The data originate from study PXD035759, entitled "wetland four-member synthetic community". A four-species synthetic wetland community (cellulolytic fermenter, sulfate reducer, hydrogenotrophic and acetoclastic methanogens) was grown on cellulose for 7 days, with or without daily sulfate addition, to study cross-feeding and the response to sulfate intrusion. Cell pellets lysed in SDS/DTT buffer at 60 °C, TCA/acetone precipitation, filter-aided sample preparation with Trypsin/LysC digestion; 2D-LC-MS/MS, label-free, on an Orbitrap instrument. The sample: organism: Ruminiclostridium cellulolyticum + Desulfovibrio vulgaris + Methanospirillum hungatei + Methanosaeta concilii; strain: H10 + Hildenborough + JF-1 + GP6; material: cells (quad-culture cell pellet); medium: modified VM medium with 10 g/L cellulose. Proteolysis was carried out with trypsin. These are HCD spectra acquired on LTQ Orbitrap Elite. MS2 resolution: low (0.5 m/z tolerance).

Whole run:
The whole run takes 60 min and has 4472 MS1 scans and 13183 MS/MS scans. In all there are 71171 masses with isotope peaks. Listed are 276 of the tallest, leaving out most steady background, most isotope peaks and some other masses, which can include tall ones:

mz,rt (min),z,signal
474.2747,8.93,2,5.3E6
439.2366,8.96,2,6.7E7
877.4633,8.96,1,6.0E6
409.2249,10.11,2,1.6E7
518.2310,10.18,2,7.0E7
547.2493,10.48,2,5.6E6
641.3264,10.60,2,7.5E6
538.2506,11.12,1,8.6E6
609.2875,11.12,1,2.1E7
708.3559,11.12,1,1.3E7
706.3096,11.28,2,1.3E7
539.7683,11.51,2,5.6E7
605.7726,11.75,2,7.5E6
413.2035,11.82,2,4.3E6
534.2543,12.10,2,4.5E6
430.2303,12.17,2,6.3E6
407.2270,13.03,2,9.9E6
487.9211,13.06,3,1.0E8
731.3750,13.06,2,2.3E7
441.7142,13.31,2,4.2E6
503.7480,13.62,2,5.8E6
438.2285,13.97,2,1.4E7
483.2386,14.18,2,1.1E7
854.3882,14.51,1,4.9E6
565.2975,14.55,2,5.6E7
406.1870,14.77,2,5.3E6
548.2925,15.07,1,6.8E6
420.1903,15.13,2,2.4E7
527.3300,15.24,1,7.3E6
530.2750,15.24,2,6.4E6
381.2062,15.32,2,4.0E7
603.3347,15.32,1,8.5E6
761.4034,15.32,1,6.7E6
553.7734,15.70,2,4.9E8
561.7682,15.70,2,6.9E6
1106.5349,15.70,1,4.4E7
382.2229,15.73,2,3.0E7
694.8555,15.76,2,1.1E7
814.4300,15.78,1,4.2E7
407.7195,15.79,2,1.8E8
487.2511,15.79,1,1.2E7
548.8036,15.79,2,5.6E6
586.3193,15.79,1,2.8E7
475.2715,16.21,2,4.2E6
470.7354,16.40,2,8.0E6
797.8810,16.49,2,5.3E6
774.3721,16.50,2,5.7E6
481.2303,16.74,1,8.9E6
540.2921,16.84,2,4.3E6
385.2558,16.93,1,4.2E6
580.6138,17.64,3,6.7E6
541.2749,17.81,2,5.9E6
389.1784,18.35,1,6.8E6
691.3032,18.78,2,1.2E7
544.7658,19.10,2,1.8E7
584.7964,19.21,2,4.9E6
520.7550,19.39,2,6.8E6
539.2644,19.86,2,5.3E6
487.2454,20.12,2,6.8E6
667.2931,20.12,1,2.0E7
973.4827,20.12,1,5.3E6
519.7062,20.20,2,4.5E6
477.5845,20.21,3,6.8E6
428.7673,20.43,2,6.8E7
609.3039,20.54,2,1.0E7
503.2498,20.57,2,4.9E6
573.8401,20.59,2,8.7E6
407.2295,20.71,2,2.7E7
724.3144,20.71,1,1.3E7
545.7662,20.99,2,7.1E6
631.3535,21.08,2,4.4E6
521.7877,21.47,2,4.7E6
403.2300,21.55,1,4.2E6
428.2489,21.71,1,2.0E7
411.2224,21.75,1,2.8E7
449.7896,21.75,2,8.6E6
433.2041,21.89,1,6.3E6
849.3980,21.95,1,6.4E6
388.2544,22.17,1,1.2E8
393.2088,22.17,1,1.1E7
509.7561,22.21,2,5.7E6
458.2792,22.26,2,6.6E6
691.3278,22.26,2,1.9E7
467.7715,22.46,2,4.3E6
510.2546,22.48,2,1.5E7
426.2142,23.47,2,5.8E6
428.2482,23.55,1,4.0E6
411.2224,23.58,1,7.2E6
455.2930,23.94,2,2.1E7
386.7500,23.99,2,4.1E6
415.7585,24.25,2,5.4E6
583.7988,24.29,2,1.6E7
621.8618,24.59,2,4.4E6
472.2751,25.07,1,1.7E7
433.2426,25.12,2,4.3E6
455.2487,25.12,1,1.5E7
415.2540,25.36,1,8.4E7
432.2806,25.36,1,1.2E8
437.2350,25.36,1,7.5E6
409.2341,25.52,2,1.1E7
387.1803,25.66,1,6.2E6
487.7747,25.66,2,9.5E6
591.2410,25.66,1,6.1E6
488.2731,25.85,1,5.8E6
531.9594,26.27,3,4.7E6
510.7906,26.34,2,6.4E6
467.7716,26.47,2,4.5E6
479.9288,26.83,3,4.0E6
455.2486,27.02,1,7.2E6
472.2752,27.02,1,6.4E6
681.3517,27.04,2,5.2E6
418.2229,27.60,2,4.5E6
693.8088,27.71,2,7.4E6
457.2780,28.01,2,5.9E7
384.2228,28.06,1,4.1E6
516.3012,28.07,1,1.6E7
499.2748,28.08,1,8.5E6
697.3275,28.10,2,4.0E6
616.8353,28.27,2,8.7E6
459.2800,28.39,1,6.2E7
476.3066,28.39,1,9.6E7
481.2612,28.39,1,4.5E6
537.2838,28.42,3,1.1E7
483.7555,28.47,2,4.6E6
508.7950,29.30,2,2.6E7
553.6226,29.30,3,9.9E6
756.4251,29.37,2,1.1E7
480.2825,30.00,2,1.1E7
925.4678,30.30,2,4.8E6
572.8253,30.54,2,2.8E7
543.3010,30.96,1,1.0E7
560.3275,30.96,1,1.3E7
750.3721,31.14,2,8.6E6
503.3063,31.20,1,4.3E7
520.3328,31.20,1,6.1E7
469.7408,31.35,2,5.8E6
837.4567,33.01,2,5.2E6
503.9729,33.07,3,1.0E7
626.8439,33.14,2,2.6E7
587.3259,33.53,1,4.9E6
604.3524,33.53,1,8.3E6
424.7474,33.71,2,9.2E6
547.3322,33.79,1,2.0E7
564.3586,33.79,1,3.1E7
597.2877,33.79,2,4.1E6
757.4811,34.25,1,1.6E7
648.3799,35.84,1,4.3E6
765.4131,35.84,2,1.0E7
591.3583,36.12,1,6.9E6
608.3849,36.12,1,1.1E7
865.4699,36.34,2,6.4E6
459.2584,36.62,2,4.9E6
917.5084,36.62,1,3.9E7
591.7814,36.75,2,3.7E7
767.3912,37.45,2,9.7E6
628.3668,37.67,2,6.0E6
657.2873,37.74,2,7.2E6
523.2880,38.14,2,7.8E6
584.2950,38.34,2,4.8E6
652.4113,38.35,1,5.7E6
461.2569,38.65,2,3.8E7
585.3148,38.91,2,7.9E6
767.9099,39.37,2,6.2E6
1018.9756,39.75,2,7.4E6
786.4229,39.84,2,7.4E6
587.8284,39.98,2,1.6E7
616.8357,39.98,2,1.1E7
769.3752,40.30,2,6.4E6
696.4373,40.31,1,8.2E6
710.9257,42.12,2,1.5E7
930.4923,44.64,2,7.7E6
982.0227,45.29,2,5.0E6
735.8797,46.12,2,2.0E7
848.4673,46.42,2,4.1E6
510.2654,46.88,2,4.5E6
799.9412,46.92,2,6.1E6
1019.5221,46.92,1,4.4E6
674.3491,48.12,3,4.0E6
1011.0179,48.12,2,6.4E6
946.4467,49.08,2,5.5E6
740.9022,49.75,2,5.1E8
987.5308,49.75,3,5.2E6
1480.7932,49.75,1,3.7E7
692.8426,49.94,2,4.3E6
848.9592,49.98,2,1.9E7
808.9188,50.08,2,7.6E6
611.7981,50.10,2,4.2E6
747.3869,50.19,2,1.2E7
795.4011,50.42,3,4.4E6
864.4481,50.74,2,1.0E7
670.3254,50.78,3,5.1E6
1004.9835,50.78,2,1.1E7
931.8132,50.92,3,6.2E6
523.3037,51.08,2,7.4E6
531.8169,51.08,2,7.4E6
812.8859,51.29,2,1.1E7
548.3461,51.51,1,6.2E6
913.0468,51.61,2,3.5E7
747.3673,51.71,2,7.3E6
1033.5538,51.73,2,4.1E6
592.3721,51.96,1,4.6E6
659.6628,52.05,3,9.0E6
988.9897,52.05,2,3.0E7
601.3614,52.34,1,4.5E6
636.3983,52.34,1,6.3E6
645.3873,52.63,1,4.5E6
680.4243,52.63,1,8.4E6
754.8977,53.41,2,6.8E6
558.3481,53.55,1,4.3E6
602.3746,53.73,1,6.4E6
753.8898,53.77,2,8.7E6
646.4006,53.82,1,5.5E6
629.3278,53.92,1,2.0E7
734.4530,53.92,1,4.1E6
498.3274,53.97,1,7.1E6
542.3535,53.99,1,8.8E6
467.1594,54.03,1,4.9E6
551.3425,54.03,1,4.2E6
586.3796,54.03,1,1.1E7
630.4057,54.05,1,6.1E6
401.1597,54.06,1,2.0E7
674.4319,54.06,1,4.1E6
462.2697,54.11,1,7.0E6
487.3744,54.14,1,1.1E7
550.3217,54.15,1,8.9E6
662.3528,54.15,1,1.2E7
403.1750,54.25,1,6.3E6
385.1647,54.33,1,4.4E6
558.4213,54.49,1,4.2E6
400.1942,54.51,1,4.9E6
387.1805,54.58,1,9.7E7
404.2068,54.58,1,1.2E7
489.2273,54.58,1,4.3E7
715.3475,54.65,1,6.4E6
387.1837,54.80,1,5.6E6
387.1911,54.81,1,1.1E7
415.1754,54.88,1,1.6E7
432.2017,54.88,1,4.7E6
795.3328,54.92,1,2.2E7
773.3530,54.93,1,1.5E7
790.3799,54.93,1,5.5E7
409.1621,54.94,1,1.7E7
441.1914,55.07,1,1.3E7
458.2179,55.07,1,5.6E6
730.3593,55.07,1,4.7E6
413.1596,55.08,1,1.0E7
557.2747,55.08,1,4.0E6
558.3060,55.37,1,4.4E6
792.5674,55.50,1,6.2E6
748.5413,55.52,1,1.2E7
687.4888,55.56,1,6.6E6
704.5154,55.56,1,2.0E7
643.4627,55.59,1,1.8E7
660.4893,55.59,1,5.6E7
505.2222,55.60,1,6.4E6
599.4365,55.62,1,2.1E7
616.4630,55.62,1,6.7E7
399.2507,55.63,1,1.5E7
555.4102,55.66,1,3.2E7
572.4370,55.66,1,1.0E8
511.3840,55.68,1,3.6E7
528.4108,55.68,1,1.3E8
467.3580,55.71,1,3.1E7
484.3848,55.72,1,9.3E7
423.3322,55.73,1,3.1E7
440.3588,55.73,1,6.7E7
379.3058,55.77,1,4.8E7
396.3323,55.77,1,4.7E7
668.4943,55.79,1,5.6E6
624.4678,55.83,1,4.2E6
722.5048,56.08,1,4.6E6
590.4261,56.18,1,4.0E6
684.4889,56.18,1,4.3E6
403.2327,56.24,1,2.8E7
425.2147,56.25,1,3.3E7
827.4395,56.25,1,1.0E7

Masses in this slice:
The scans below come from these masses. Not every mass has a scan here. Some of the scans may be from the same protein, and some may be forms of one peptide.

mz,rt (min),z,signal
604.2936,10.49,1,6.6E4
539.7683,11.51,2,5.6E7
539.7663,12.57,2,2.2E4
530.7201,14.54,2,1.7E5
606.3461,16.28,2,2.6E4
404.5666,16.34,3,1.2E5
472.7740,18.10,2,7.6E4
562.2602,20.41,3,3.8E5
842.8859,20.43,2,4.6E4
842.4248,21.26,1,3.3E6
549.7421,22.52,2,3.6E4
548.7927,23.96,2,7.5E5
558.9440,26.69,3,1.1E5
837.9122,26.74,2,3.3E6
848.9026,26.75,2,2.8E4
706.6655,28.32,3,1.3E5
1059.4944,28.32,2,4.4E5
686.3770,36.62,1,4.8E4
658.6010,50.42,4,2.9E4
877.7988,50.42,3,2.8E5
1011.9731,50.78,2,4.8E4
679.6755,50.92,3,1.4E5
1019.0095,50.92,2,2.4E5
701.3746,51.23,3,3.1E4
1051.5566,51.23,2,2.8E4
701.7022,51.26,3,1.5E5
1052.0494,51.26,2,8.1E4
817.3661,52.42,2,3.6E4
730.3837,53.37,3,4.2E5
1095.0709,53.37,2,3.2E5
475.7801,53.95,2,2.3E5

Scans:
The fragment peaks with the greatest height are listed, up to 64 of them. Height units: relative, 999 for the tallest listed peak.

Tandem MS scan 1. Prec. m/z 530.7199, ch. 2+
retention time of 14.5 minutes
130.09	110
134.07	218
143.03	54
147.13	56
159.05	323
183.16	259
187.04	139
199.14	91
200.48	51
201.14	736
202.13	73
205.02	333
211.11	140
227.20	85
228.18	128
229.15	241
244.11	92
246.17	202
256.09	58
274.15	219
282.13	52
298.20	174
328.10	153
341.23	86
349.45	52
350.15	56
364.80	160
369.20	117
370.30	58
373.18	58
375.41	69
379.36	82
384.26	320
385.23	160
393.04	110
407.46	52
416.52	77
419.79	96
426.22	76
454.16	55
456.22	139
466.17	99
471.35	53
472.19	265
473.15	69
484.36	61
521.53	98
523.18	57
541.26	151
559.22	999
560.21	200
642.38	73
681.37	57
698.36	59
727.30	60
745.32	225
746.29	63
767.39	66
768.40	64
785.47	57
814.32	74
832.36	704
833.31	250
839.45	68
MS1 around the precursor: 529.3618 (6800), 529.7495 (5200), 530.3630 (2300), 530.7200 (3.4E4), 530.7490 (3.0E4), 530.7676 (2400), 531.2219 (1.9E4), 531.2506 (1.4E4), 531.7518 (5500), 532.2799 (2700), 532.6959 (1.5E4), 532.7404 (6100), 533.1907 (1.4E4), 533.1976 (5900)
First choice: unknown

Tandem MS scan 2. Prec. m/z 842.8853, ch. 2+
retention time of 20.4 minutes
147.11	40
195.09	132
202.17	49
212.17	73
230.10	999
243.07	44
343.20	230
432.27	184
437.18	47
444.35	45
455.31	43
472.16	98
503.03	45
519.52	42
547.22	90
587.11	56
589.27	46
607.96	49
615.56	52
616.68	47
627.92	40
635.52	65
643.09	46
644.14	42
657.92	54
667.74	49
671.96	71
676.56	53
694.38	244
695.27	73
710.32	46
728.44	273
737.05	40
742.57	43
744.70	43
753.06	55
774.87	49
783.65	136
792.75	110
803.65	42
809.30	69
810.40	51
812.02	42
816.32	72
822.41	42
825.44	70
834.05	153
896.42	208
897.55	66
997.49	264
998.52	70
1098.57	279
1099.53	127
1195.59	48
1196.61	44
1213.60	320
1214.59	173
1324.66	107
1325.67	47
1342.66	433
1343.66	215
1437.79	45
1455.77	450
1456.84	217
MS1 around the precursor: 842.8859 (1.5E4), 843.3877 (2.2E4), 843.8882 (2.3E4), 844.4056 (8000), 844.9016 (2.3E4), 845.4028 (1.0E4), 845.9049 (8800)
First choice: TQIEDTTSDFDREK
Estimated probability: 0.99
Protein: Chaperonin GroEL (groEL, B8I5W0)
Peak annotations: 147.11 y1, 202.17 a2, 212.17 b2-H2O, 230.10 b2, 343.20 b3, 432.27 y3, 444.35 a4, 455.31 b4-NH3, 472.16 b4, 547.22 y4, 671.96 y11^2, 694.38 y5, 695.27 y5 isotope, 728.44 y12^2, 783.65 y13-H2O^2, 792.75 y13^2, 809.30 y6, 834.05 precursor-H2O^2, 896.42 y7, 897.55 y7 isotope, 997.49 y8, 998.52 y8 isotope, 1098.57 y9, 1099.53 y9 isotope, 1195.59 y10-H2O, 1213.60 y10, 1214.59 y10 isotope, 1324.66 y11-H2O, 1325.67 y11-H2O isotope, 1342.66 y11, 1343.66 y11 isotope, 1437.79 y12-H2O, 1455.77 y12, 1456.84 y12 isotope

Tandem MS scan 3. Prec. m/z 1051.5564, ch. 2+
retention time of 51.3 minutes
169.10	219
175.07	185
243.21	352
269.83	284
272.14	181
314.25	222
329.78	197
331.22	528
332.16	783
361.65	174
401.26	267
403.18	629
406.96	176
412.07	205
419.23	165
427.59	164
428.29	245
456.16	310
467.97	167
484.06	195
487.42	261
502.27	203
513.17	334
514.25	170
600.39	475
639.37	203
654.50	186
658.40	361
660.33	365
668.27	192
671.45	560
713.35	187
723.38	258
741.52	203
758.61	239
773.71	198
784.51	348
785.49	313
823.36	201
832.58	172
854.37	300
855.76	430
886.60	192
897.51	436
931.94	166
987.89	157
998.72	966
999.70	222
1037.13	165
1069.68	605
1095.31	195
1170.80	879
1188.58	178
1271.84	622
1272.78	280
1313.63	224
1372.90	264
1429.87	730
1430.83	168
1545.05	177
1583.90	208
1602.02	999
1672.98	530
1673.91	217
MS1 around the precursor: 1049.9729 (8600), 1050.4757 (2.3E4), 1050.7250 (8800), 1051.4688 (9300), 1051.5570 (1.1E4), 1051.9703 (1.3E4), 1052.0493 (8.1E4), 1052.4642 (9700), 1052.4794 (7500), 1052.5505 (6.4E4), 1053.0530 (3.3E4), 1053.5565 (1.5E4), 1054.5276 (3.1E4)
First choice: TNDVAGDGTTTATLLAQAIIR
Estimated probability: 0.99
Protein: Chaperonin GroEL (groEL, B8I5W0)
Peak annotations: 175.07 y1, 314.25 b3-NH3, 331.22 b3, 401.26 y3, 412.07 b4-H2O, 600.39 y5, 654.50 y6-NH3, 671.45 y6, 713.35 b8-NH3, 784.51 y7, 886.60 y18^2, 897.51 y8, 998.72 y9, 999.70 y9 isotope, 1069.68 y10, 1170.80 y11, 1188.58 b13-NH3, 1271.84 y12, 1272.78 y12 isotope, 1372.90 y13, 1429.87 y14, 1430.83 y14 isotope, 1583.90 y16-H2O, 1602.02 y16, 1672.98 y17, 1673.91 y17 isotope

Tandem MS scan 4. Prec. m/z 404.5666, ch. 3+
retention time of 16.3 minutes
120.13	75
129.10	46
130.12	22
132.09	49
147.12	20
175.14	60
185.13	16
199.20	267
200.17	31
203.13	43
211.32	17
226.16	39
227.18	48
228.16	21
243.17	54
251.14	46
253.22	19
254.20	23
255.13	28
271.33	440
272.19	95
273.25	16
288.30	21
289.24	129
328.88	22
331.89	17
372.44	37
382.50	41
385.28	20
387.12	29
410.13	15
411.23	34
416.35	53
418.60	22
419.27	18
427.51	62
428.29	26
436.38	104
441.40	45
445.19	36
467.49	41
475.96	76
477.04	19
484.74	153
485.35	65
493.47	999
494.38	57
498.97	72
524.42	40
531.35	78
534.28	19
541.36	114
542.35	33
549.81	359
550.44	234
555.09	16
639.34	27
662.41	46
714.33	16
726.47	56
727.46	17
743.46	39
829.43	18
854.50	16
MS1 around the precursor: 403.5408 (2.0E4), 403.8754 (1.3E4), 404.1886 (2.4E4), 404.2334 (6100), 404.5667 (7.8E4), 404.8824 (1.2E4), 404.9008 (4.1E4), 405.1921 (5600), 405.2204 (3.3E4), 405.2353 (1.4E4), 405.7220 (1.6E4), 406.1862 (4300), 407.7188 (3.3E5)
First choice: IINQSDLRPR
Estimated probability: 0.99
Protein: Pyridinium-3,5-bisthiocarboxylic acid mononucleotide nickel insertion protein (larC, B8I4P2)
Peak annotations: 175.14 y1, 199.20 a2, 227.18 b2, 254.20 y2-H2O, 255.13 y2-NH3, 271.33 y4^2, 328.88 y5^2, 372.44 y6^2, 411.23 y3-NH3, 436.38 y7^2, 484.74 y8-NH3^2 or y8-H2O^2, 493.47 y8^2, 541.36 y4, 542.35 y4 isotope, 549.81 y9^2, 743.46 y6

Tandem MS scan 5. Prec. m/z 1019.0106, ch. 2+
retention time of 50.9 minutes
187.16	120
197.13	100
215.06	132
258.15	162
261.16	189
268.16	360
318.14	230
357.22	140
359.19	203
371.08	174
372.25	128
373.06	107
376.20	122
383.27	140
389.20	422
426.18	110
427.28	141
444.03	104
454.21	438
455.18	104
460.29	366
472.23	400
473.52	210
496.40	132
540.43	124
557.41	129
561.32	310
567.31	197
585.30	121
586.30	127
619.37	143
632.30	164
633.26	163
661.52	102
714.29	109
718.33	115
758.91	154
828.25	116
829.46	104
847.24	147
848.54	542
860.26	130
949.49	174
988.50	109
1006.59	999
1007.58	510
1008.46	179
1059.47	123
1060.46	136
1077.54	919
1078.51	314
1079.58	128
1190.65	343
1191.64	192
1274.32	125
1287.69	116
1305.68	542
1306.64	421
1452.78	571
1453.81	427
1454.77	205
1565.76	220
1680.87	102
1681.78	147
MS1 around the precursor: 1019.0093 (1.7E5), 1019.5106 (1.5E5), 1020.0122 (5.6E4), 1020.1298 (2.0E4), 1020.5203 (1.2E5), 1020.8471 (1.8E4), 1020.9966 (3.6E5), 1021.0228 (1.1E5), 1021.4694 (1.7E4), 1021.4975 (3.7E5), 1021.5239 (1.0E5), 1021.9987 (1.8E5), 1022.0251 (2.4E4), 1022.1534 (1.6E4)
First choice: LTAADLFDLAGTSEATAAGNK
Estimated probability: 0.99
Protein: Hemolysin-type calcium-binding repeat protein (DVU_1012, Q72DB7, Nitratidesulfovibrio vulgaris)
Peak annotations: 187.16 a2, 197.13 b2-H2O, 215.06 b2, 258.15 a3, 261.16 y2, 268.16 b3-H2O, 318.14 y3, 357.22 b4, 389.20 y4, 454.21 b5-H2O, 455.18 b5-H2O isotope, 460.29 y5, 472.23 b5, 557.41 a6, 561.32 y6, 567.31 b6-H2O, 585.30 b6, 632.30 y7, 848.54 y9, 949.49 y10, 988.50 y11-H2O, 1006.59 y11, 1007.58 y11 isotope, 1059.47 y12-H2O, 1077.54 y12, 1078.51 y12 isotope, 1190.65 y13, 1191.64 y13 isotope, 1287.69 y14-H2O, 1305.68 y14, 1306.64 y14 isotope, 1452.78 y15, 1453.81 y15 isotope, 1565.76 y16, 1680.87 y17

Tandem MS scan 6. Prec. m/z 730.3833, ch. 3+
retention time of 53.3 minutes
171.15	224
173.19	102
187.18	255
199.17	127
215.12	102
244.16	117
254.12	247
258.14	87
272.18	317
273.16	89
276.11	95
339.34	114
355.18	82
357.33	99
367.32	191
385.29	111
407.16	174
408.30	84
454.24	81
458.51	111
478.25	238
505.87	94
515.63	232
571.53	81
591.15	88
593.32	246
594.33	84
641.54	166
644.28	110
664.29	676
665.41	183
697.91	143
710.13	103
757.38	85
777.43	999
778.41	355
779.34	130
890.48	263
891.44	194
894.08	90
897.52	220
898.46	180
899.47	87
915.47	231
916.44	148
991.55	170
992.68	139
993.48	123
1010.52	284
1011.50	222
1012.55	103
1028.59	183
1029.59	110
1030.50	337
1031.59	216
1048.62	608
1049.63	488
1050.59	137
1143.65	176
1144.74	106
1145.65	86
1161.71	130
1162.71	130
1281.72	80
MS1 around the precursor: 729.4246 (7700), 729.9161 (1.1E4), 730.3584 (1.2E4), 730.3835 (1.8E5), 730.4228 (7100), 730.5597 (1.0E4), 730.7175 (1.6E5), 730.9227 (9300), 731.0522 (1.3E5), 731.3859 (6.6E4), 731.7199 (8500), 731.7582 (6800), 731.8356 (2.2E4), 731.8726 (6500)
First choice: VATISANEELIGTLIADAMEK
Estimated probability: 0.99
Protein: Chaperonin GroEL (groEL, B8I5W0)
Peak annotations: 171.15 b2, 244.16 a3, 258.14 y2-H2O, 272.18 b3, 276.11 y2, 357.33 a4, 367.32 b4-H2O, 385.29 b4, 407.16 y3, 478.25 y4, 505.87 b10-H2O^2, 571.53 b11^2, 593.32 y5, 594.33 y5 isotope, 641.54 b13-H2O^2, 664.29 y6, 665.41 y6 isotope, 697.91 b14-H2O^2, 777.43 y7, 778.41 y7 isotope, 890.48 y8, 897.52 b9-H2O, 915.47 b9, 916.44 b9 isotope, 991.55 y9, 1010.52 b10-H2O or y19^2, 1028.59 b10, 1029.59 b10 isotope, 1048.62 y10, 1049.63 y10 isotope, 1143.65 y11-H2O, 1144.74 y11-H2O isotope, 1161.71 y11, 1281.72 b13-H2O

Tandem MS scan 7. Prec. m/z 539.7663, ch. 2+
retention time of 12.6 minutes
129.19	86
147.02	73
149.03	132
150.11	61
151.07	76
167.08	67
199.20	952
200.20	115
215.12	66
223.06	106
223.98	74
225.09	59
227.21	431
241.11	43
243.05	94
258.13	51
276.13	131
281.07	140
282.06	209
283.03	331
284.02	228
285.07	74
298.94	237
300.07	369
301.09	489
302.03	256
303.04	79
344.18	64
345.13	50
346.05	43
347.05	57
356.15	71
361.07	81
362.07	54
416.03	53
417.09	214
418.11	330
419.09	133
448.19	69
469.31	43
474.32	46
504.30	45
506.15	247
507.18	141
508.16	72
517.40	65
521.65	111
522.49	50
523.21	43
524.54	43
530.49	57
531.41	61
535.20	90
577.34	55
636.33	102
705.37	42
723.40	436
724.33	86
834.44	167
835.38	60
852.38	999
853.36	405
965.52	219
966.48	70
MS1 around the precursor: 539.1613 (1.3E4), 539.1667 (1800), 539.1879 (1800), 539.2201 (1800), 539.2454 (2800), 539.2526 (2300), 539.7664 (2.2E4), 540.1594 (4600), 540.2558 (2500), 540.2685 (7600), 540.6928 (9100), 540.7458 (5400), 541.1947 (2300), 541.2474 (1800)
First choice: LLESTSGDEK
Estimated probability: 0.99
Protein: Chaperonin GroEL (groEL, B8I5W0)
Peak annotations: 129.19 y1-H2O, 147.02 y1, 199.20 a2, 227.21 b2, 258.13 y2-H2O, 276.13 y2, 356.15 b3, 448.19 y4, 535.20 y5, 636.33 y6, 705.37 y7-H2O, 723.40 y7, 724.33 y7 isotope, 834.44 y8-H2O, 852.38 y8, 853.36 y8 isotope, 965.52 y9, 966.48 y9 isotope

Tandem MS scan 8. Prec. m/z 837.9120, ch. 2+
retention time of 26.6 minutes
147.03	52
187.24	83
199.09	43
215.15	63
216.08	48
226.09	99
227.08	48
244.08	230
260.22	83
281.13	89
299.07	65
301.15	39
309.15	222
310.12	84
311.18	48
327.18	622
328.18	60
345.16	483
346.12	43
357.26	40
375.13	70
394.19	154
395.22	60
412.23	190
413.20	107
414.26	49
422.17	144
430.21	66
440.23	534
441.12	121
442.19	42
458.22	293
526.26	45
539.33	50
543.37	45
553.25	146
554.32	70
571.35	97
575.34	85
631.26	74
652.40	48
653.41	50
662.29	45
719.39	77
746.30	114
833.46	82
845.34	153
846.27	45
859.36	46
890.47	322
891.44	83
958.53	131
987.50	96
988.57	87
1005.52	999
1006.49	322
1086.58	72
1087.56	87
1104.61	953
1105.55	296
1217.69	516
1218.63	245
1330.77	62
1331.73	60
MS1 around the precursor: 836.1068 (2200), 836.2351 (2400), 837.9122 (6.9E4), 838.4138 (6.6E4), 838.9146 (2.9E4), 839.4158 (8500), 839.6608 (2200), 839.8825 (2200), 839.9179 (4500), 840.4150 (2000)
First choice: ENTIIVDGNGSAEDIK
Estimated probability: 0.99
Protein: Chaperonin GroEL (groEL, B8I5W0)
Peak annotations: 147.03 y1, 226.09 b2-H2O, 244.08 b2, 260.22 y2, 327.18 b3-H2O, 345.16 b3, 357.26 y3-H2O, 375.13 y3, 430.21 a4, 440.23 b4-H2O, 441.12 b4-H2O isotope, 458.22 b4, 543.37 a5, 553.25 b5-H2O or y11^2, 571.35 b5, 575.34 y5, 652.40 b6-H2O, 653.41 b6-NH3, 662.29 y6, 719.39 y7, 833.46 y8, 890.47 y9, 891.44 y9 isotope, 987.50 y10-H2O, 1005.52 y10, 1006.49 y10 isotope, 1086.58 y11-H2O, 1087.56 y11-NH3, 1104.61 y11, 1105.55 y11 isotope, 1217.69 y12, 1218.63 y12 isotope, 1330.77 y13, 1331.73 y13 isotope

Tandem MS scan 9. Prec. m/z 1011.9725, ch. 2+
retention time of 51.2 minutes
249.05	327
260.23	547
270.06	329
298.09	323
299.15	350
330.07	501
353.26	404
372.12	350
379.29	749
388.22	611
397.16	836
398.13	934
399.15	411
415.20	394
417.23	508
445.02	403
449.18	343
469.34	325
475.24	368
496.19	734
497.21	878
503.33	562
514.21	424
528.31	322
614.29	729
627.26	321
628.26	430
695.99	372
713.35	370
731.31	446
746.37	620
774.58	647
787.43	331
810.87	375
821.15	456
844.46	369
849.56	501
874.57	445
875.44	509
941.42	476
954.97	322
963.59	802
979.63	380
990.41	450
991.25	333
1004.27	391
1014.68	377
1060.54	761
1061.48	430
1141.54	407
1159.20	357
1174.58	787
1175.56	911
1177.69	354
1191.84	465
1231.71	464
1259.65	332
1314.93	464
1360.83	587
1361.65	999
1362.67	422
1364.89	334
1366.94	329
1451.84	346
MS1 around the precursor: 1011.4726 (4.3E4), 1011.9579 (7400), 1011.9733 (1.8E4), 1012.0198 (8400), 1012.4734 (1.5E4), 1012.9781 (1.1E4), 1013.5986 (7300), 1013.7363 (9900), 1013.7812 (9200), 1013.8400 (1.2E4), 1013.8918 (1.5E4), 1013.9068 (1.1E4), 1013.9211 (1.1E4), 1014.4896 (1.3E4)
First choice: no reliable match

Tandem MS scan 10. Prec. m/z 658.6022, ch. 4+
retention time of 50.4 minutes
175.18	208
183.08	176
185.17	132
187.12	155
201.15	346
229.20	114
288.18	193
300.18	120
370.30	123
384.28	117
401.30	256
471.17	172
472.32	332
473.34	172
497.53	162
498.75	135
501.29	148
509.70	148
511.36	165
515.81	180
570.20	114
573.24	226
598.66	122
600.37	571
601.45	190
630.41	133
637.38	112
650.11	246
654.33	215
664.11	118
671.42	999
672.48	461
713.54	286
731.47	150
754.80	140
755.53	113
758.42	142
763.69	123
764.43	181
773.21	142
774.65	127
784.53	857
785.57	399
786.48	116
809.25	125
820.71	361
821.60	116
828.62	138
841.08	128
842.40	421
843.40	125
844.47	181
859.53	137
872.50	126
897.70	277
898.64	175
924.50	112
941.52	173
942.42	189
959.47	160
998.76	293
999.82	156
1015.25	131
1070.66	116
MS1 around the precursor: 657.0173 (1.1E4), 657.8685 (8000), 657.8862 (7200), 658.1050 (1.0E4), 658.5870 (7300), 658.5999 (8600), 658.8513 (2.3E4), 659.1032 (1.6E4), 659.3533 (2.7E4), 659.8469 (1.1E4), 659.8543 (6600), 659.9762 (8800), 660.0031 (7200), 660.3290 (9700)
Relative to scan 3, the neutral mass is about 529.28 Da heavier. Shared peaks include scan 3's y1, y3, y5, y6, y7, y8 and y9.
First choice: EVATKTN(deam)DVAGDGTTTATLLAQAIIR
Estimated probability: 0.75
Protein: Chaperonin GroEL (groEL, B8I5W0), if the peptide is right
Peak annotations: 175.18 y1, 201.15 a2, 229.20 b2, 288.18 y2, 300.18 b3, 384.28 y3-NH3, 401.30 y3, 472.32 y4, 501.29 a5, 515.81 b10^2, 600.37 y5, 601.45 y5 isotope, 630.41 b6, 671.42 y6, 672.48 y6 isotope, 731.47 b15^2, 784.53 y7, 785.57 y7 isotope, 842.40 b8-H2O, 897.70 y8, 898.64 y8 isotope, 924.50 b19^2, 941.52 b9-H2O, 942.42 b9-NH3, 959.47 b9, 998.76 y9, 999.82 y9 isotope

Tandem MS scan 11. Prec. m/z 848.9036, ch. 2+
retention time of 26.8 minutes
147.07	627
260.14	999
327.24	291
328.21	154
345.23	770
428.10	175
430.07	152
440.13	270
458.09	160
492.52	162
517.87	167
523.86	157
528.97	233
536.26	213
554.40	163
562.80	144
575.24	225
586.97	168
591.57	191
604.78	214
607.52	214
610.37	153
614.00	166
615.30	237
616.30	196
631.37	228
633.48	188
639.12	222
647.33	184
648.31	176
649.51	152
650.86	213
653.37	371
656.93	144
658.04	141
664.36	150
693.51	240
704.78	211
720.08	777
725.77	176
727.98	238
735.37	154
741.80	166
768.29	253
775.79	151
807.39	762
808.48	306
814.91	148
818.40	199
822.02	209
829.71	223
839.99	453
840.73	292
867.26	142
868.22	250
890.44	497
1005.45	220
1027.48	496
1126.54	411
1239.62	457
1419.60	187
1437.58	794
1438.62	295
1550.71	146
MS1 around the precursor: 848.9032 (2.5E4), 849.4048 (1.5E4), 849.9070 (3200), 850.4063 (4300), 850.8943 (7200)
Against scan 8, the neutral mass is about 21.98 Da heavier. The peaks in common include scan 8's b3, b4, y1, y2, y5 and y9. Moved by the same mass: that scan's y10 to 1027.48, y11 to 1126.54, y12 to 1239.62.
First choice: ENTIIVDGNGSAEDIK + a sodium ion in place of a proton (+21.982 Da) (site open)
Estimated probability: 0.90
Protein: Chaperonin GroEL (groEL, B8I5W0)
Peak annotations: 147.07 y1, 260.14 y2, 327.24 b3-H2O, 345.23 b3, 440.13 b4-H2O, 458.09 b4, 554.40 b5-NH3, 575.24 y5, 653.37 b6-NH3, 807.39 b7, 808.48 b7 isotope, 839.99 precursor-H2O^2, 890.44 y9, 1027.48 y10, 1126.54 y11, 1239.62 y12, 1419.60 b14-H2O, 1437.58 b14, 1438.62 b14 isotope, 1550.71 b15

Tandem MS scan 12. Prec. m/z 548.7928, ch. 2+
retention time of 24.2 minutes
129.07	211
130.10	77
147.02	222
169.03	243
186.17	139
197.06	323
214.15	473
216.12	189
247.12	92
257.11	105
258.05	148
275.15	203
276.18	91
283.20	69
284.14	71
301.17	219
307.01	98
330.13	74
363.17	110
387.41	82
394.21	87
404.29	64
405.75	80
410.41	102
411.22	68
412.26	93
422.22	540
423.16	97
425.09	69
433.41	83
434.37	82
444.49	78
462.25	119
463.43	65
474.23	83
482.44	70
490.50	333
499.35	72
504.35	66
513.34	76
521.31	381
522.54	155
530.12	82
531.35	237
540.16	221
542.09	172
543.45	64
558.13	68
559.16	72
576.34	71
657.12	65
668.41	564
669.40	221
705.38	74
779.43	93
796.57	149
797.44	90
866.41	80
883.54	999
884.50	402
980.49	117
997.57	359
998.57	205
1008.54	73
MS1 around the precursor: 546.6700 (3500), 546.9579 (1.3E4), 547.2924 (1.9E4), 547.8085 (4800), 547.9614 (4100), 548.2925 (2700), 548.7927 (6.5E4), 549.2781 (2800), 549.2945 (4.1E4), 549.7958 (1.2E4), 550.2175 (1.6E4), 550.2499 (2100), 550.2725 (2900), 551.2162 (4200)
First choice: VNSQFVFQK
Estimated probability: 0.99
Protein: DUF1934 domain-containing protein (Ccel_0284, B8I591)
Peak annotations: 147.02 y1, 186.17 a2, 197.06 b2-NH3, 214.15 b2, 257.11 y2-H2O, 275.15 y2, 283.20 b3-H2O, 284.14 b3-NH3, 301.17 b3, 404.29 y3-H2O, 412.26 b4-NH3, 422.22 y3, 423.16 y3 isotope, 433.41 y7-H2O^2, 490.50 y8-H2O^2, 499.35 y8^2, 504.35 y4-NH3, 521.31 y4, 559.16 b5-NH3, 576.34 b5, 668.41 y5, 669.40 y5 isotope, 779.43 y6-NH3, 796.57 y6, 797.44 y6 isotope, 866.41 y7-NH3, 883.54 y7, 884.50 y7 isotope, 980.49 y8-NH3, 997.57 y8, 998.57 y8 isotope

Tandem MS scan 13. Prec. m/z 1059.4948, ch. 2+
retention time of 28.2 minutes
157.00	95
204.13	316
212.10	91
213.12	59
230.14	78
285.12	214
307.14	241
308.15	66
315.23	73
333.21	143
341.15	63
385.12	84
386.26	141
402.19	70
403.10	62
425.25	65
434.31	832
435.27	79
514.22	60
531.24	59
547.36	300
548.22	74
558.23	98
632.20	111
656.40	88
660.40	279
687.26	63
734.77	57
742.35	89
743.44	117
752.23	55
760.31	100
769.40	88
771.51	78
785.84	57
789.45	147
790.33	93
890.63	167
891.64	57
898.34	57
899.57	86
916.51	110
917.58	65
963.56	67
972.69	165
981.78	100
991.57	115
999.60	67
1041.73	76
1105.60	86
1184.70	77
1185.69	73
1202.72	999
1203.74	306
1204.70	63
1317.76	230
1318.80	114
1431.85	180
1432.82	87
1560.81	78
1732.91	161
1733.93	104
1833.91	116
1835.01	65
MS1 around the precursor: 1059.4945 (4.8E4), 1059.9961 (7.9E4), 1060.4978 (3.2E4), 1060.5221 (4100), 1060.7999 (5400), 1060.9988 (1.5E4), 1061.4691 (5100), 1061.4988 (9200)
First choice: GVQTGDENDPNTTELITEGK
Estimated probability: 0.99
Protein: DUF1934 domain-containing protein (Ccel_0284, B8I591)
Peak annotations: 157.00 b2, 204.13 y2, 285.12 b3, 315.23 y3-H2O, 333.21 y3, 386.26 b4, 425.25 b5-H2O, 434.31 y4, 435.27 y4 isotope, 547.36 y5, 548.22 y5 isotope, 558.23 b6, 660.40 y6, 687.26 b7, 771.51 y7-H2O, 789.45 y7, 790.33 y7 isotope, 890.63 y8, 891.64 y8 isotope, 898.34 b9-H2O, 916.51 b9, 972.69 y18-H2O^2, 981.78 y18^2, 991.57 y9, 1105.60 y10, 1184.70 y11-H2O, 1202.72 y11, 1203.74 y11 isotope, 1317.76 y12, 1318.80 y12 isotope, 1431.85 y13, 1432.82 y13 isotope, 1560.81 y14, 1732.91 y16, 1733.93 y16 isotope, 1833.91 y17, 1835.01 y17 isotope

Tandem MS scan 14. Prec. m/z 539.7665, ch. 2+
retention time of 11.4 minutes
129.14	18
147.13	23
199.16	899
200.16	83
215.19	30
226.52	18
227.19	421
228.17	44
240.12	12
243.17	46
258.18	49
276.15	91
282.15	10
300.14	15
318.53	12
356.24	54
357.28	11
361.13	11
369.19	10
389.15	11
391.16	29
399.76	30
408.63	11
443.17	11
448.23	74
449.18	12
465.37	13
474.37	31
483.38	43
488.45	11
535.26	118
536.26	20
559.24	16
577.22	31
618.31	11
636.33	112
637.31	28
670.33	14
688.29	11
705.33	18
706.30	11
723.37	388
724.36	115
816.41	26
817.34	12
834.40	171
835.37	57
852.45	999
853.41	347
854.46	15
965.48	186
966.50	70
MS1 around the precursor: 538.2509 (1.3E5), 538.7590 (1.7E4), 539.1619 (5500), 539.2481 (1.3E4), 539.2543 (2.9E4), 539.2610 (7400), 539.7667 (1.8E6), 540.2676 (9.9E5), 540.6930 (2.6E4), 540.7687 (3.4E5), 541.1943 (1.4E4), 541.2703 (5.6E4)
The same precursor as scan 7. Recurring here: scan 7's y1, y2, y4, y5, y6, y7, y8 and y9.
First choice: LLESTSGDEK
Estimated probability: 0.99
Protein: Chaperonin GroEL (groEL, B8I5W0)
Peak annotations: 147.13 y1, 199.16 a2, 227.19 b2, 258.18 y2-H2O, 276.15 y2, 356.24 b3, 357.28 b3 isotope, 391.16 y3, 448.23 y4, 449.18 y4 isotope, 474.37 y9-H2O^2, 483.38 y9^2, 535.26 y5, 536.26 y5 isotope, 636.33 y6, 637.31 y6 isotope, 723.37 y7, 724.36 y7 isotope, 834.40 y8-H2O, 852.45 y8, 853.41 y8 isotope, 965.48 y9, 966.50 y9 isotope

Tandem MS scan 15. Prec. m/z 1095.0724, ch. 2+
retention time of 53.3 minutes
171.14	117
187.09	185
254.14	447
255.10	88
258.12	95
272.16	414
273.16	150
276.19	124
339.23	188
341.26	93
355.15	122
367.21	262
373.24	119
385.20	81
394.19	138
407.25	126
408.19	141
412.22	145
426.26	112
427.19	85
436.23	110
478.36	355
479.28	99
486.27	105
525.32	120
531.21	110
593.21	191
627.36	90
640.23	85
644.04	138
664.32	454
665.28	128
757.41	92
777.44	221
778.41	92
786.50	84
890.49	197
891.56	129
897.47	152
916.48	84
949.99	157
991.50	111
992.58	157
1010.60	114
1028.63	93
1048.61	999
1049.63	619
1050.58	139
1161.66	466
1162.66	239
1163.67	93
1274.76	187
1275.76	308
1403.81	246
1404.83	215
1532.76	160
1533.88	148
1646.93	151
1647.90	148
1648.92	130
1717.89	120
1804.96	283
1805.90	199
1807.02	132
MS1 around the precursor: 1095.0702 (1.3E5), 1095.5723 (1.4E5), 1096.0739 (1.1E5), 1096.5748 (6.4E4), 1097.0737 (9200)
The same neutral mass as scan 6, in a different charge state and at about the same time. Recurring here: that scan's y4, y5, y6, y7, y8, y9, y10 and y11.
First choice: VATISANEELIGTLIADAMEK
Estimated probability: 0.99
Protein: Chaperonin GroEL (groEL, B8I5W0)
Peak annotations: 171.14 b2, 254.14 b3-H2O, 258.12 y2-H2O, 272.16 b3, 276.19 y2, 367.21 b4-H2O, 385.20 b4, 407.25 y3, 478.36 y4, 479.28 y4 isotope, 525.32 b6-H2O, 593.21 y5, 664.32 y6, 665.28 y6 isotope, 777.44 y7, 778.41 y7 isotope, 786.50 b8, 890.49 y8, 891.56 y8 isotope, 897.47 b9-H2O, 991.50 y9, 1010.60 b10-H2O, 1028.63 b10, 1048.61 y10, 1049.63 y10 isotope, 1161.66 y11, 1162.66 y11 isotope, 1274.76 y12, 1403.81 y13, 1404.83 y13 isotope, 1532.76 y14, 1533.88 y14 isotope, 1646.93 y15, 1647.90 y15 isotope, 1717.89 y16, 1804.96 y17, 1805.90 y17 isotope

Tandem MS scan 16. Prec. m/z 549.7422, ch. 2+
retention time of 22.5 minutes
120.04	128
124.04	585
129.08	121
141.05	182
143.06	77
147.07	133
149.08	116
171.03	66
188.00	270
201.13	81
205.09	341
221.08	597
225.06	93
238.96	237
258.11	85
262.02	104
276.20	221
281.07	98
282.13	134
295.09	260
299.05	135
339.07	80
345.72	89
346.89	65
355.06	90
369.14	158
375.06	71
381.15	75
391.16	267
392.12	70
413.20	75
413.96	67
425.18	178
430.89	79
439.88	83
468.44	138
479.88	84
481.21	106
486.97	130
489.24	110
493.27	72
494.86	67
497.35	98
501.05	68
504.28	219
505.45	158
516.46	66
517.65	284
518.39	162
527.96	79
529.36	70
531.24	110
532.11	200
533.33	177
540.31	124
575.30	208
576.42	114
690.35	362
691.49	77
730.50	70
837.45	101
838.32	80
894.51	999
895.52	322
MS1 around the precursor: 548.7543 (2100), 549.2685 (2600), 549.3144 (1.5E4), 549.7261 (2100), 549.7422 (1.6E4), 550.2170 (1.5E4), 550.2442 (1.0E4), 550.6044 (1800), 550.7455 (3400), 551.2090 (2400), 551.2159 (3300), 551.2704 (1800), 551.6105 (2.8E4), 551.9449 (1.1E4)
First choice: GM(ox)GFDALN(deam)EK
Estimated probability: 0.99
Protein: Chaperonin GroEL (groEL, B8I5W0)
Peak annotations: 120.04 immonium F, 129.08 y1-H2O, 147.07 y1, 205.09 b2, 262.02 b3, 276.20 y2, 345.72 y6^2, 381.15 a4, 391.16 y3 or b4-H2O, 504.28 y4, 575.30 y5, 690.35 y6, 691.49 y6 isotope, 837.45 y7, 894.51 y8, 895.52 y8 isotope

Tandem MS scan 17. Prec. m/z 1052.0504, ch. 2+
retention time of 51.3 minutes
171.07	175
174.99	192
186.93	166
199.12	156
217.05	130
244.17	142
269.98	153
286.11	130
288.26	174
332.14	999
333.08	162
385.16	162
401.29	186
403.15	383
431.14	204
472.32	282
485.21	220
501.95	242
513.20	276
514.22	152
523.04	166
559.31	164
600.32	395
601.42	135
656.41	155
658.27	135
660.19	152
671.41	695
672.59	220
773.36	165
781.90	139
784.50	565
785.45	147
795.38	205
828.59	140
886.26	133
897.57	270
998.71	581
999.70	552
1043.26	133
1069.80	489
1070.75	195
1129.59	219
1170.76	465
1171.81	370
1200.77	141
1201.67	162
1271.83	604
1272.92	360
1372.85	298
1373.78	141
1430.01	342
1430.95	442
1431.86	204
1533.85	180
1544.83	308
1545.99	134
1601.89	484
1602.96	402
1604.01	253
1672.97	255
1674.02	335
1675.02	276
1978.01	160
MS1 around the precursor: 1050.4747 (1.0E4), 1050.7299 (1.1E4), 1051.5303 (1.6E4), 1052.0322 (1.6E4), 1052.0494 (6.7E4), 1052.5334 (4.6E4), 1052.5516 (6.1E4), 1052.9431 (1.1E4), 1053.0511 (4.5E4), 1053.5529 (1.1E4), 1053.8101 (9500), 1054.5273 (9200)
Compared with scan 3, the neutral mass is about 0.99 Da heavier. The peaks in common include scan 3's y9, y10, y11, y12, y13, y14, y16 and y17.
First choice: TN(deam)DVAGDGTTTATLLAQAIIR
Estimated probability: 0.98
Protein: Chaperonin GroEL (groEL, B8I5W0)
Peak annotations: 199.12 b2-H2O, 217.05 b2, 288.26 y2, 332.14 b3, 401.29 y3, 403.15 a4, 431.14 b4, 472.32 y4, 485.21 b5-NH3, 559.31 b6, 600.32 y5, 601.42 y5 isotope, 656.41 b7-H2O, 671.41 y6, 672.59 y6 isotope, 784.50 y7, 785.45 y7 isotope, 897.57 y8, 998.71 y9, 1043.26 precursor-H2O^2, 1069.80 y10, 1070.75 y10 isotope, 1170.76 y11, 1171.81 y11 isotope, 1271.83 y12, 1272.92 y12 isotope, 1372.85 y13, 1373.78 y13 isotope, 1430.01 y14, 1544.83 y15, 1545.99 y15 isotope, 1601.89 y16, 1602.96 y16 isotope, 1672.97 y17

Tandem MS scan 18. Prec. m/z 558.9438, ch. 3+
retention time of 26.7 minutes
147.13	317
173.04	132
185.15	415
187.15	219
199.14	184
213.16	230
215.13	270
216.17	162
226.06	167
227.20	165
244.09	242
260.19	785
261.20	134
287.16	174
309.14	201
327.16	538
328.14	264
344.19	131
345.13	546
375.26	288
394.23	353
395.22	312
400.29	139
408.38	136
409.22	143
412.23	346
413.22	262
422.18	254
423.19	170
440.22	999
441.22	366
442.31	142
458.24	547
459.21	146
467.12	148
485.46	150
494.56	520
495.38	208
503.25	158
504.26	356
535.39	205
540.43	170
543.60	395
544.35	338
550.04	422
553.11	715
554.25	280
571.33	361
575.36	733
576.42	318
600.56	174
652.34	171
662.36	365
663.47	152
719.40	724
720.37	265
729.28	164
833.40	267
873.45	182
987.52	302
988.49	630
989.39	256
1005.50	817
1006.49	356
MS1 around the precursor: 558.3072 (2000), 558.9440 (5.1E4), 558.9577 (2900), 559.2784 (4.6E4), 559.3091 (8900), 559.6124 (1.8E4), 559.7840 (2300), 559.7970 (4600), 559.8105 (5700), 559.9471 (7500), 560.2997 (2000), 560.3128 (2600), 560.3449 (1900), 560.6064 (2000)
The same neutral mass as scan 8, in a different charge state and at about the same time. Shared peaks include scan 8's y1, y2, y3, y5, y6, y7, y8 and y10.
First choice: ENTIIVDGNGSAEDIK
Estimated probability: 0.99
Protein: Chaperonin GroEL (groEL, B8I5W0)
Peak annotations: 147.13 y1, 226.06 b2-H2O, 244.09 b2, 260.19 y2, 327.16 b3-H2O, 345.13 b3, 375.26 y3, 408.38 y8-H2O^2, 440.22 b4-H2O, 441.22 b4-H2O isotope, 458.24 b4, 459.21 b4 isotope, 503.25 y10^2, 504.26 y4, 571.33 b5, 575.36 y5, 576.42 y5 isotope, 652.34 b6-H2O, 662.36 y6, 663.47 y6 isotope, 719.40 y7, 720.37 y7 isotope, 833.40 y8, 873.45 y9-NH3, 1005.50 y10, 1006.49 y10 isotope

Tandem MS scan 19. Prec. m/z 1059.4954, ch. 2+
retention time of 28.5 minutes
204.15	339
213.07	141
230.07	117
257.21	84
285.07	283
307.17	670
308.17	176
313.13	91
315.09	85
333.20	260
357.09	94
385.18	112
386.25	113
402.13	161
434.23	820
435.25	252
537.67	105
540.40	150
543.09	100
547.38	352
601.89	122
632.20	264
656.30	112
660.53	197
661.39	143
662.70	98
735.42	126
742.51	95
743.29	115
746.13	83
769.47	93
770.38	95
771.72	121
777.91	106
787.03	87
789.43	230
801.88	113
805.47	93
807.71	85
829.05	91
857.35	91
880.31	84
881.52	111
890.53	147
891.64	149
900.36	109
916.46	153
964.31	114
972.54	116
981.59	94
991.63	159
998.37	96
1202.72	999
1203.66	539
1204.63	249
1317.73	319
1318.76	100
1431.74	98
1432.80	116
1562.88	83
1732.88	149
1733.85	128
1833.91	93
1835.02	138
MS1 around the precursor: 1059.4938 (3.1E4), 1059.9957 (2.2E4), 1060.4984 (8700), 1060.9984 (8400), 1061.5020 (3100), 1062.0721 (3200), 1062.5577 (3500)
Same precursor as scan 13 and at about the same time. The peaks in common include scan 13's y8, y9, y11, y12, y13, y16, y17 and y18^2.
First choice: GVQTGDENDPNTTELITEGK
Estimated probability: 0.99
Protein: DUF1934 domain-containing protein (Ccel_0284, B8I591)
Peak annotations: 204.15 y2, 257.21 a3, 333.20 y3, 386.25 b4, 434.23 y4, 435.25 y4 isotope, 540.40 b6-H2O, 547.38 y5, 601.89 y11^2, 660.53 y6, 789.43 y7, 890.53 y8, 916.46 b9, 972.54 y18-H2O^2, 981.59 y18^2, 991.63 y9, 1202.72 y11, 1203.66 y11 isotope, 1317.73 y12, 1318.76 y12 isotope, 1431.74 y13, 1732.88 y16, 1733.85 y16 isotope, 1833.91 y17

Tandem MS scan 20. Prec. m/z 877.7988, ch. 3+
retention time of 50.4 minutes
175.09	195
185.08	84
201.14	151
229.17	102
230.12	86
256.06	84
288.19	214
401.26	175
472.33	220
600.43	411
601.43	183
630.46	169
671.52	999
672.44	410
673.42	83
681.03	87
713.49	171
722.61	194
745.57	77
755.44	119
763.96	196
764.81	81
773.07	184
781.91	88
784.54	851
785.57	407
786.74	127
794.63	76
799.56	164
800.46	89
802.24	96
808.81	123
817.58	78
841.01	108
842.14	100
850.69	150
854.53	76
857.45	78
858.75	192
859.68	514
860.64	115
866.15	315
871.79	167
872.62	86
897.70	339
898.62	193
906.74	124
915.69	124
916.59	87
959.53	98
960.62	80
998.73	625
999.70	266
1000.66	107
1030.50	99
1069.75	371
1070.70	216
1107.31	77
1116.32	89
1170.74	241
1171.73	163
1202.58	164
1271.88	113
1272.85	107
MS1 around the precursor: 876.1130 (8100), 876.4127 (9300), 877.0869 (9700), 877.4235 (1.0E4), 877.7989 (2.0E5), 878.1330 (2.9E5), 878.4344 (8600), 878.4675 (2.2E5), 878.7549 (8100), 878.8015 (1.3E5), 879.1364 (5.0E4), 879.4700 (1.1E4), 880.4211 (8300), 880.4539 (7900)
Compared with scan 17, the neutral mass is about 528.29 Da heavier. The peaks in common include that scan's y5, y6, y7, y8, y9, y10, y11 and y12. Moved by the same mass: scan 17's b2 to 745.57 (b7 here), b4 to 959.53 (b9 here).
First choice: EVATKTN(deam)DVAGDGTTTATLLAQAIIR
Estimated probability: 0.85
Protein: Chaperonin GroEL (groEL, B8I5W0)
Peak annotations: 175.09 y1, 229.17 b2, 288.19 y2, 401.26 b4 or y3, 472.33 y4, 600.43 y5, 601.43 y5 isotope, 630.46 b6 or b13^2, 671.52 y6, 672.44 y6 isotope, 681.03 b14^2, 722.61 b15-H2O^2, 745.57 b7, 763.96 y15-H2O^2, 773.07 y15^2 or b16-H2O^2, 781.91 b16^2, 784.54 y7, 785.57 y7 isotope, 817.58 b17^2, 897.70 y8, 898.62 y8 isotope, 915.69 b19-H2O^2, 959.53 b9, 998.73 y9, 999.70 y9 isotope, 1030.50 b10, 1069.75 y10, 1070.70 y10 isotope, 1116.32 y22^2 or b23^2, 1170.74 y11, 1171.73 y11 isotope, 1202.58 b12, 1271.88 y12, 1272.85 y12 isotope

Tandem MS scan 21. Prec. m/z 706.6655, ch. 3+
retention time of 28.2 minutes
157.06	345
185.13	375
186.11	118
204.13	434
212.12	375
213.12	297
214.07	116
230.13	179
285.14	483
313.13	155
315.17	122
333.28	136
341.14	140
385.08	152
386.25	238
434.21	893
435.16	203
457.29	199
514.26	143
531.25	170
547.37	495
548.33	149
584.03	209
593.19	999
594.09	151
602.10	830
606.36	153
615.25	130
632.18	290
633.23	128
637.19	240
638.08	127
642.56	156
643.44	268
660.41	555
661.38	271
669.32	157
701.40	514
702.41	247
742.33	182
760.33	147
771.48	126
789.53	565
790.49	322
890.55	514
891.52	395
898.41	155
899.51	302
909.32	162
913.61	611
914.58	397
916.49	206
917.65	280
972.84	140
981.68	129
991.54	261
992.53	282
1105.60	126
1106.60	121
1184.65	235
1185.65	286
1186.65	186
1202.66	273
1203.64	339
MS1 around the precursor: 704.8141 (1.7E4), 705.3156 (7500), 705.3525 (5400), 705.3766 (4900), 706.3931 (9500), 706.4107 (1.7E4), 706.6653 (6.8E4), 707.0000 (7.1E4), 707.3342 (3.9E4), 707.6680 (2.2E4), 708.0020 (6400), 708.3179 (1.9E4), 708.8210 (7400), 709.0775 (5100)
Same neutral mass as scan 13, in a different charge state and at about the same time. Recurring here: that scan's y5, y6, y7, y8, y9, y10, y11 and y18^2.
First choice: GVQTGDENDPNTTELITEGK
Estimated probability: 0.99
Protein: DUF1934 domain-containing protein (Ccel_0284, B8I591)
Peak annotations: 157.06 b2, 204.13 y2, 285.14 b3, 315.17 y3-H2O, 333.28 y3, 386.25 b4, 434.21 y4, 435.16 y4 isotope, 547.37 y5, 548.33 y5 isotope, 602.10 y11^2, 615.25 b12^2, 660.41 y6, 661.38 y6 isotope, 669.32 b7-H2O, 771.48 y7-H2O, 789.53 y7, 790.49 y7 isotope, 890.55 y8, 898.41 b9-H2O, 916.49 b9, 917.65 y17^2, 981.68 y18^2, 991.54 y9, 1105.60 y10, 1184.65 y11-H2O, 1185.65 y11-NH3, 1186.65 y11-NH3 isotope, 1202.66 y11

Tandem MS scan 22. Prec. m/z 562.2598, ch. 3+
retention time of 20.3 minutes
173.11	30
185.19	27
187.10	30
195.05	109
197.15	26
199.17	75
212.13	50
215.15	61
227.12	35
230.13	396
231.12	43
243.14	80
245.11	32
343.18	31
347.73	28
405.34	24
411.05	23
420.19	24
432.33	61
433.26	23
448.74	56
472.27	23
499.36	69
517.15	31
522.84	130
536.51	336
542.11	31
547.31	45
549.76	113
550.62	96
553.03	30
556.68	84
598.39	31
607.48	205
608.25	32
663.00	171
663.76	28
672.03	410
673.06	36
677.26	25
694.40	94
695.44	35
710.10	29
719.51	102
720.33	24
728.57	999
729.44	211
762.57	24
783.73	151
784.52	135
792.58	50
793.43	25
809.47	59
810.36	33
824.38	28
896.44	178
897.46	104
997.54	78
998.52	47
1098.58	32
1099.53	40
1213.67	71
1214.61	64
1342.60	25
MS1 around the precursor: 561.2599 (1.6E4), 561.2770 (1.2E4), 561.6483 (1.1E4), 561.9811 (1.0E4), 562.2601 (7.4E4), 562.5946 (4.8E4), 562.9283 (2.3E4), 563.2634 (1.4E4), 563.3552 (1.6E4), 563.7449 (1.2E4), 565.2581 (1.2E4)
The same neutral mass as scan 2, in a different charge state and at about the same time. Recurring here: scan 2's y7, y8, y9, y10, y11, y11^2, y12^2 and y13^2.
First choice: TQIEDTTSDFDREK
Estimated probability: 0.99
Protein: Chaperonin GroEL (groEL, B8I5W0)
Peak annotations: 212.13 b2-H2O, 230.13 b2, 343.18 b3, 347.73 y5^2, 432.33 y3, 433.26 y3 isotope, 448.74 y7^2, 472.27 b4, 499.36 y8^2, 522.84 y13-H2O^3, 547.31 y4, 549.76 y9^2, 556.68 precursor-H2O^3, 607.48 y10^2, 663.00 y11-H2O^2, 672.03 y11^2, 694.40 y5, 695.44 y5 isotope, 719.51 y12-H2O^2, 728.57 y12^2, 783.73 y13-H2O^2 or y13-NH3^2, 792.58 y13^2, 809.47 y6, 810.36 y6 isotope, 896.44 y7, 897.46 y7 isotope, 997.54 y8, 998.52 y8 isotope, 1098.58 y9, 1213.67 y10, 1214.61 y10 isotope, 1342.60 y11

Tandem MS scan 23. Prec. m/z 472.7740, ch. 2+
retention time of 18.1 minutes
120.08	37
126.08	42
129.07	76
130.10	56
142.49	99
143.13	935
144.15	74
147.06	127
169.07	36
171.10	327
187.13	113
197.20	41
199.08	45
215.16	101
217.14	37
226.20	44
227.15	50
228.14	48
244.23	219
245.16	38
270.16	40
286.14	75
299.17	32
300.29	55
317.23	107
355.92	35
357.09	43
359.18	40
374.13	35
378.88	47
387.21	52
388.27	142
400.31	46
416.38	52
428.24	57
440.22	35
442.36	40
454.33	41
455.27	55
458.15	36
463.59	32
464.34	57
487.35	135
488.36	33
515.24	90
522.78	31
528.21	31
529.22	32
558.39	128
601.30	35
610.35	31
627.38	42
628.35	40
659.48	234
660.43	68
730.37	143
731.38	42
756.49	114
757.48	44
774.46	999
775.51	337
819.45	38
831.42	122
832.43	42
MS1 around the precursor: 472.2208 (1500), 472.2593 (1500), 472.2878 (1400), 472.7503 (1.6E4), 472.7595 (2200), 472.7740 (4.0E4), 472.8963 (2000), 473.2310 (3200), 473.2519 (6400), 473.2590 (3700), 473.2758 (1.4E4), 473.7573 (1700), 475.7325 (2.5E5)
First choice: AVDTAVAGIK
Estimated probability: 0.99
Protein: Chaperonin GroEL (groEL, B8I5W0)
Peak annotations: 129.07 y1-H2O, 143.13 a2, 147.06 y1, 171.10 b2, 244.23 y5^2, 286.14 b3, 299.17 y3-H2O, 300.29 y3-NH3, 317.23 y3, 359.18 a4, 387.21 b4, 388.27 y4, 440.22 b5-H2O, 458.15 b5, 487.35 y5, 488.36 y5 isotope, 558.39 y6, 610.35 b7-H2O, 628.35 b7, 659.48 y7, 660.43 y7 isotope, 756.49 y8-H2O, 774.46 y8, 775.51 y8 isotope

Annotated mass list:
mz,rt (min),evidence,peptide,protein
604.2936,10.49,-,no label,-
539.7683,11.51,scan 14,LLESTSGDEK,groEL
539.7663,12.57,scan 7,LLESTSGDEK,groEL
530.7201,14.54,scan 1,no label,-
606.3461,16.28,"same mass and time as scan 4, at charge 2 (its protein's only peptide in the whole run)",IINQSDLRPR,larC (rests on one peptide)
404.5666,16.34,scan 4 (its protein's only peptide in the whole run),IINQSDLRPR,larC (rests on one peptide)
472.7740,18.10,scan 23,AVDTAVAGIK,groEL
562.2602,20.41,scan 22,TQIEDTTSDFDREK,groEL
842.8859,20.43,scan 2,TQIEDTTSDFDREK,groEL
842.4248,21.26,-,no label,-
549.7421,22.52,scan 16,GM(ox)GFDALN(deam)EK,groEL
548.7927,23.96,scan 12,VNSQFVFQK,DUF1934 domain-containing protein (B8I591)
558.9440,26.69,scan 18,ENTIIVDGNGSAEDIK,groEL
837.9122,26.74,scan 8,ENTIIVDGNGSAEDIK,groEL
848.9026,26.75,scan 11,ENTIIVDGNGSAEDIK with a sodium ion in place of a proton (+21.982 Da) (unlocalised),groEL
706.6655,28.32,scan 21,GVQTGDENDPNTTELITEGK,DUF1934 domain-containing protein (B8I591)
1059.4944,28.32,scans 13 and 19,GVQTGDENDPNTTELITEGK,DUF1934 domain-containing protein (B8I591)
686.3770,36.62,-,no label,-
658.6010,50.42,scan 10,EVATKTN(deam)DVAGDGTTTATLLAQAIIR (uncertain),"groEL, if the peptide is right"
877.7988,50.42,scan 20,EVATKTN(deam)DVAGDGTTTATLLAQAIIR,groEL
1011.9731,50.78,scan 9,no label,-
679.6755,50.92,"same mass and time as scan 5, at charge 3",LTAADLFDLAGTSEATAAGNK,Hemolysin-type calcium-binding repeat protein (Q72DB7)
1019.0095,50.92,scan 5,LTAADLFDLAGTSEATAAGNK,Hemolysin-type calcium-binding repeat protein (Q72DB7)
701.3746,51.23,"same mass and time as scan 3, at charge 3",TNDVAGDGTTTATLLAQAIIR,groEL
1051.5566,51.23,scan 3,TNDVAGDGTTTATLLAQAIIR,groEL
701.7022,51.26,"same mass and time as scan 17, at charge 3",TN(deam)DVAGDGTTTATLLAQAIIR,groEL
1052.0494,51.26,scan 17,TN(deam)DVAGDGTTTATLLAQAIIR,groEL
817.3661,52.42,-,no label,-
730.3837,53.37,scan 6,VATISANEELIGTLIADAMEK,groEL
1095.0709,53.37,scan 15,VATISANEELIGTLIADAMEK,groEL
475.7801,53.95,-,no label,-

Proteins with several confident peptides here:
- Scans 2, 3, 6, 7, 8, 11, 14, 15, 16, 17, 18, 20, 22 and 23: 8 peptides of Chaperonin GroEL (groEL, B8I5W0). These scans cover residues 75-100, 122-131, 146-166, 326-341, 349-362, 427-436 and 474-483 of its 543 residues. Scan 10 may belong here too.
- Scans 12, 13, 19 and 21: 2 peptides of DUF1934 domain-containing protein (Ccel_0284, B8I591). These scans cover residues 11-30 and 72-80 of its 155 residues.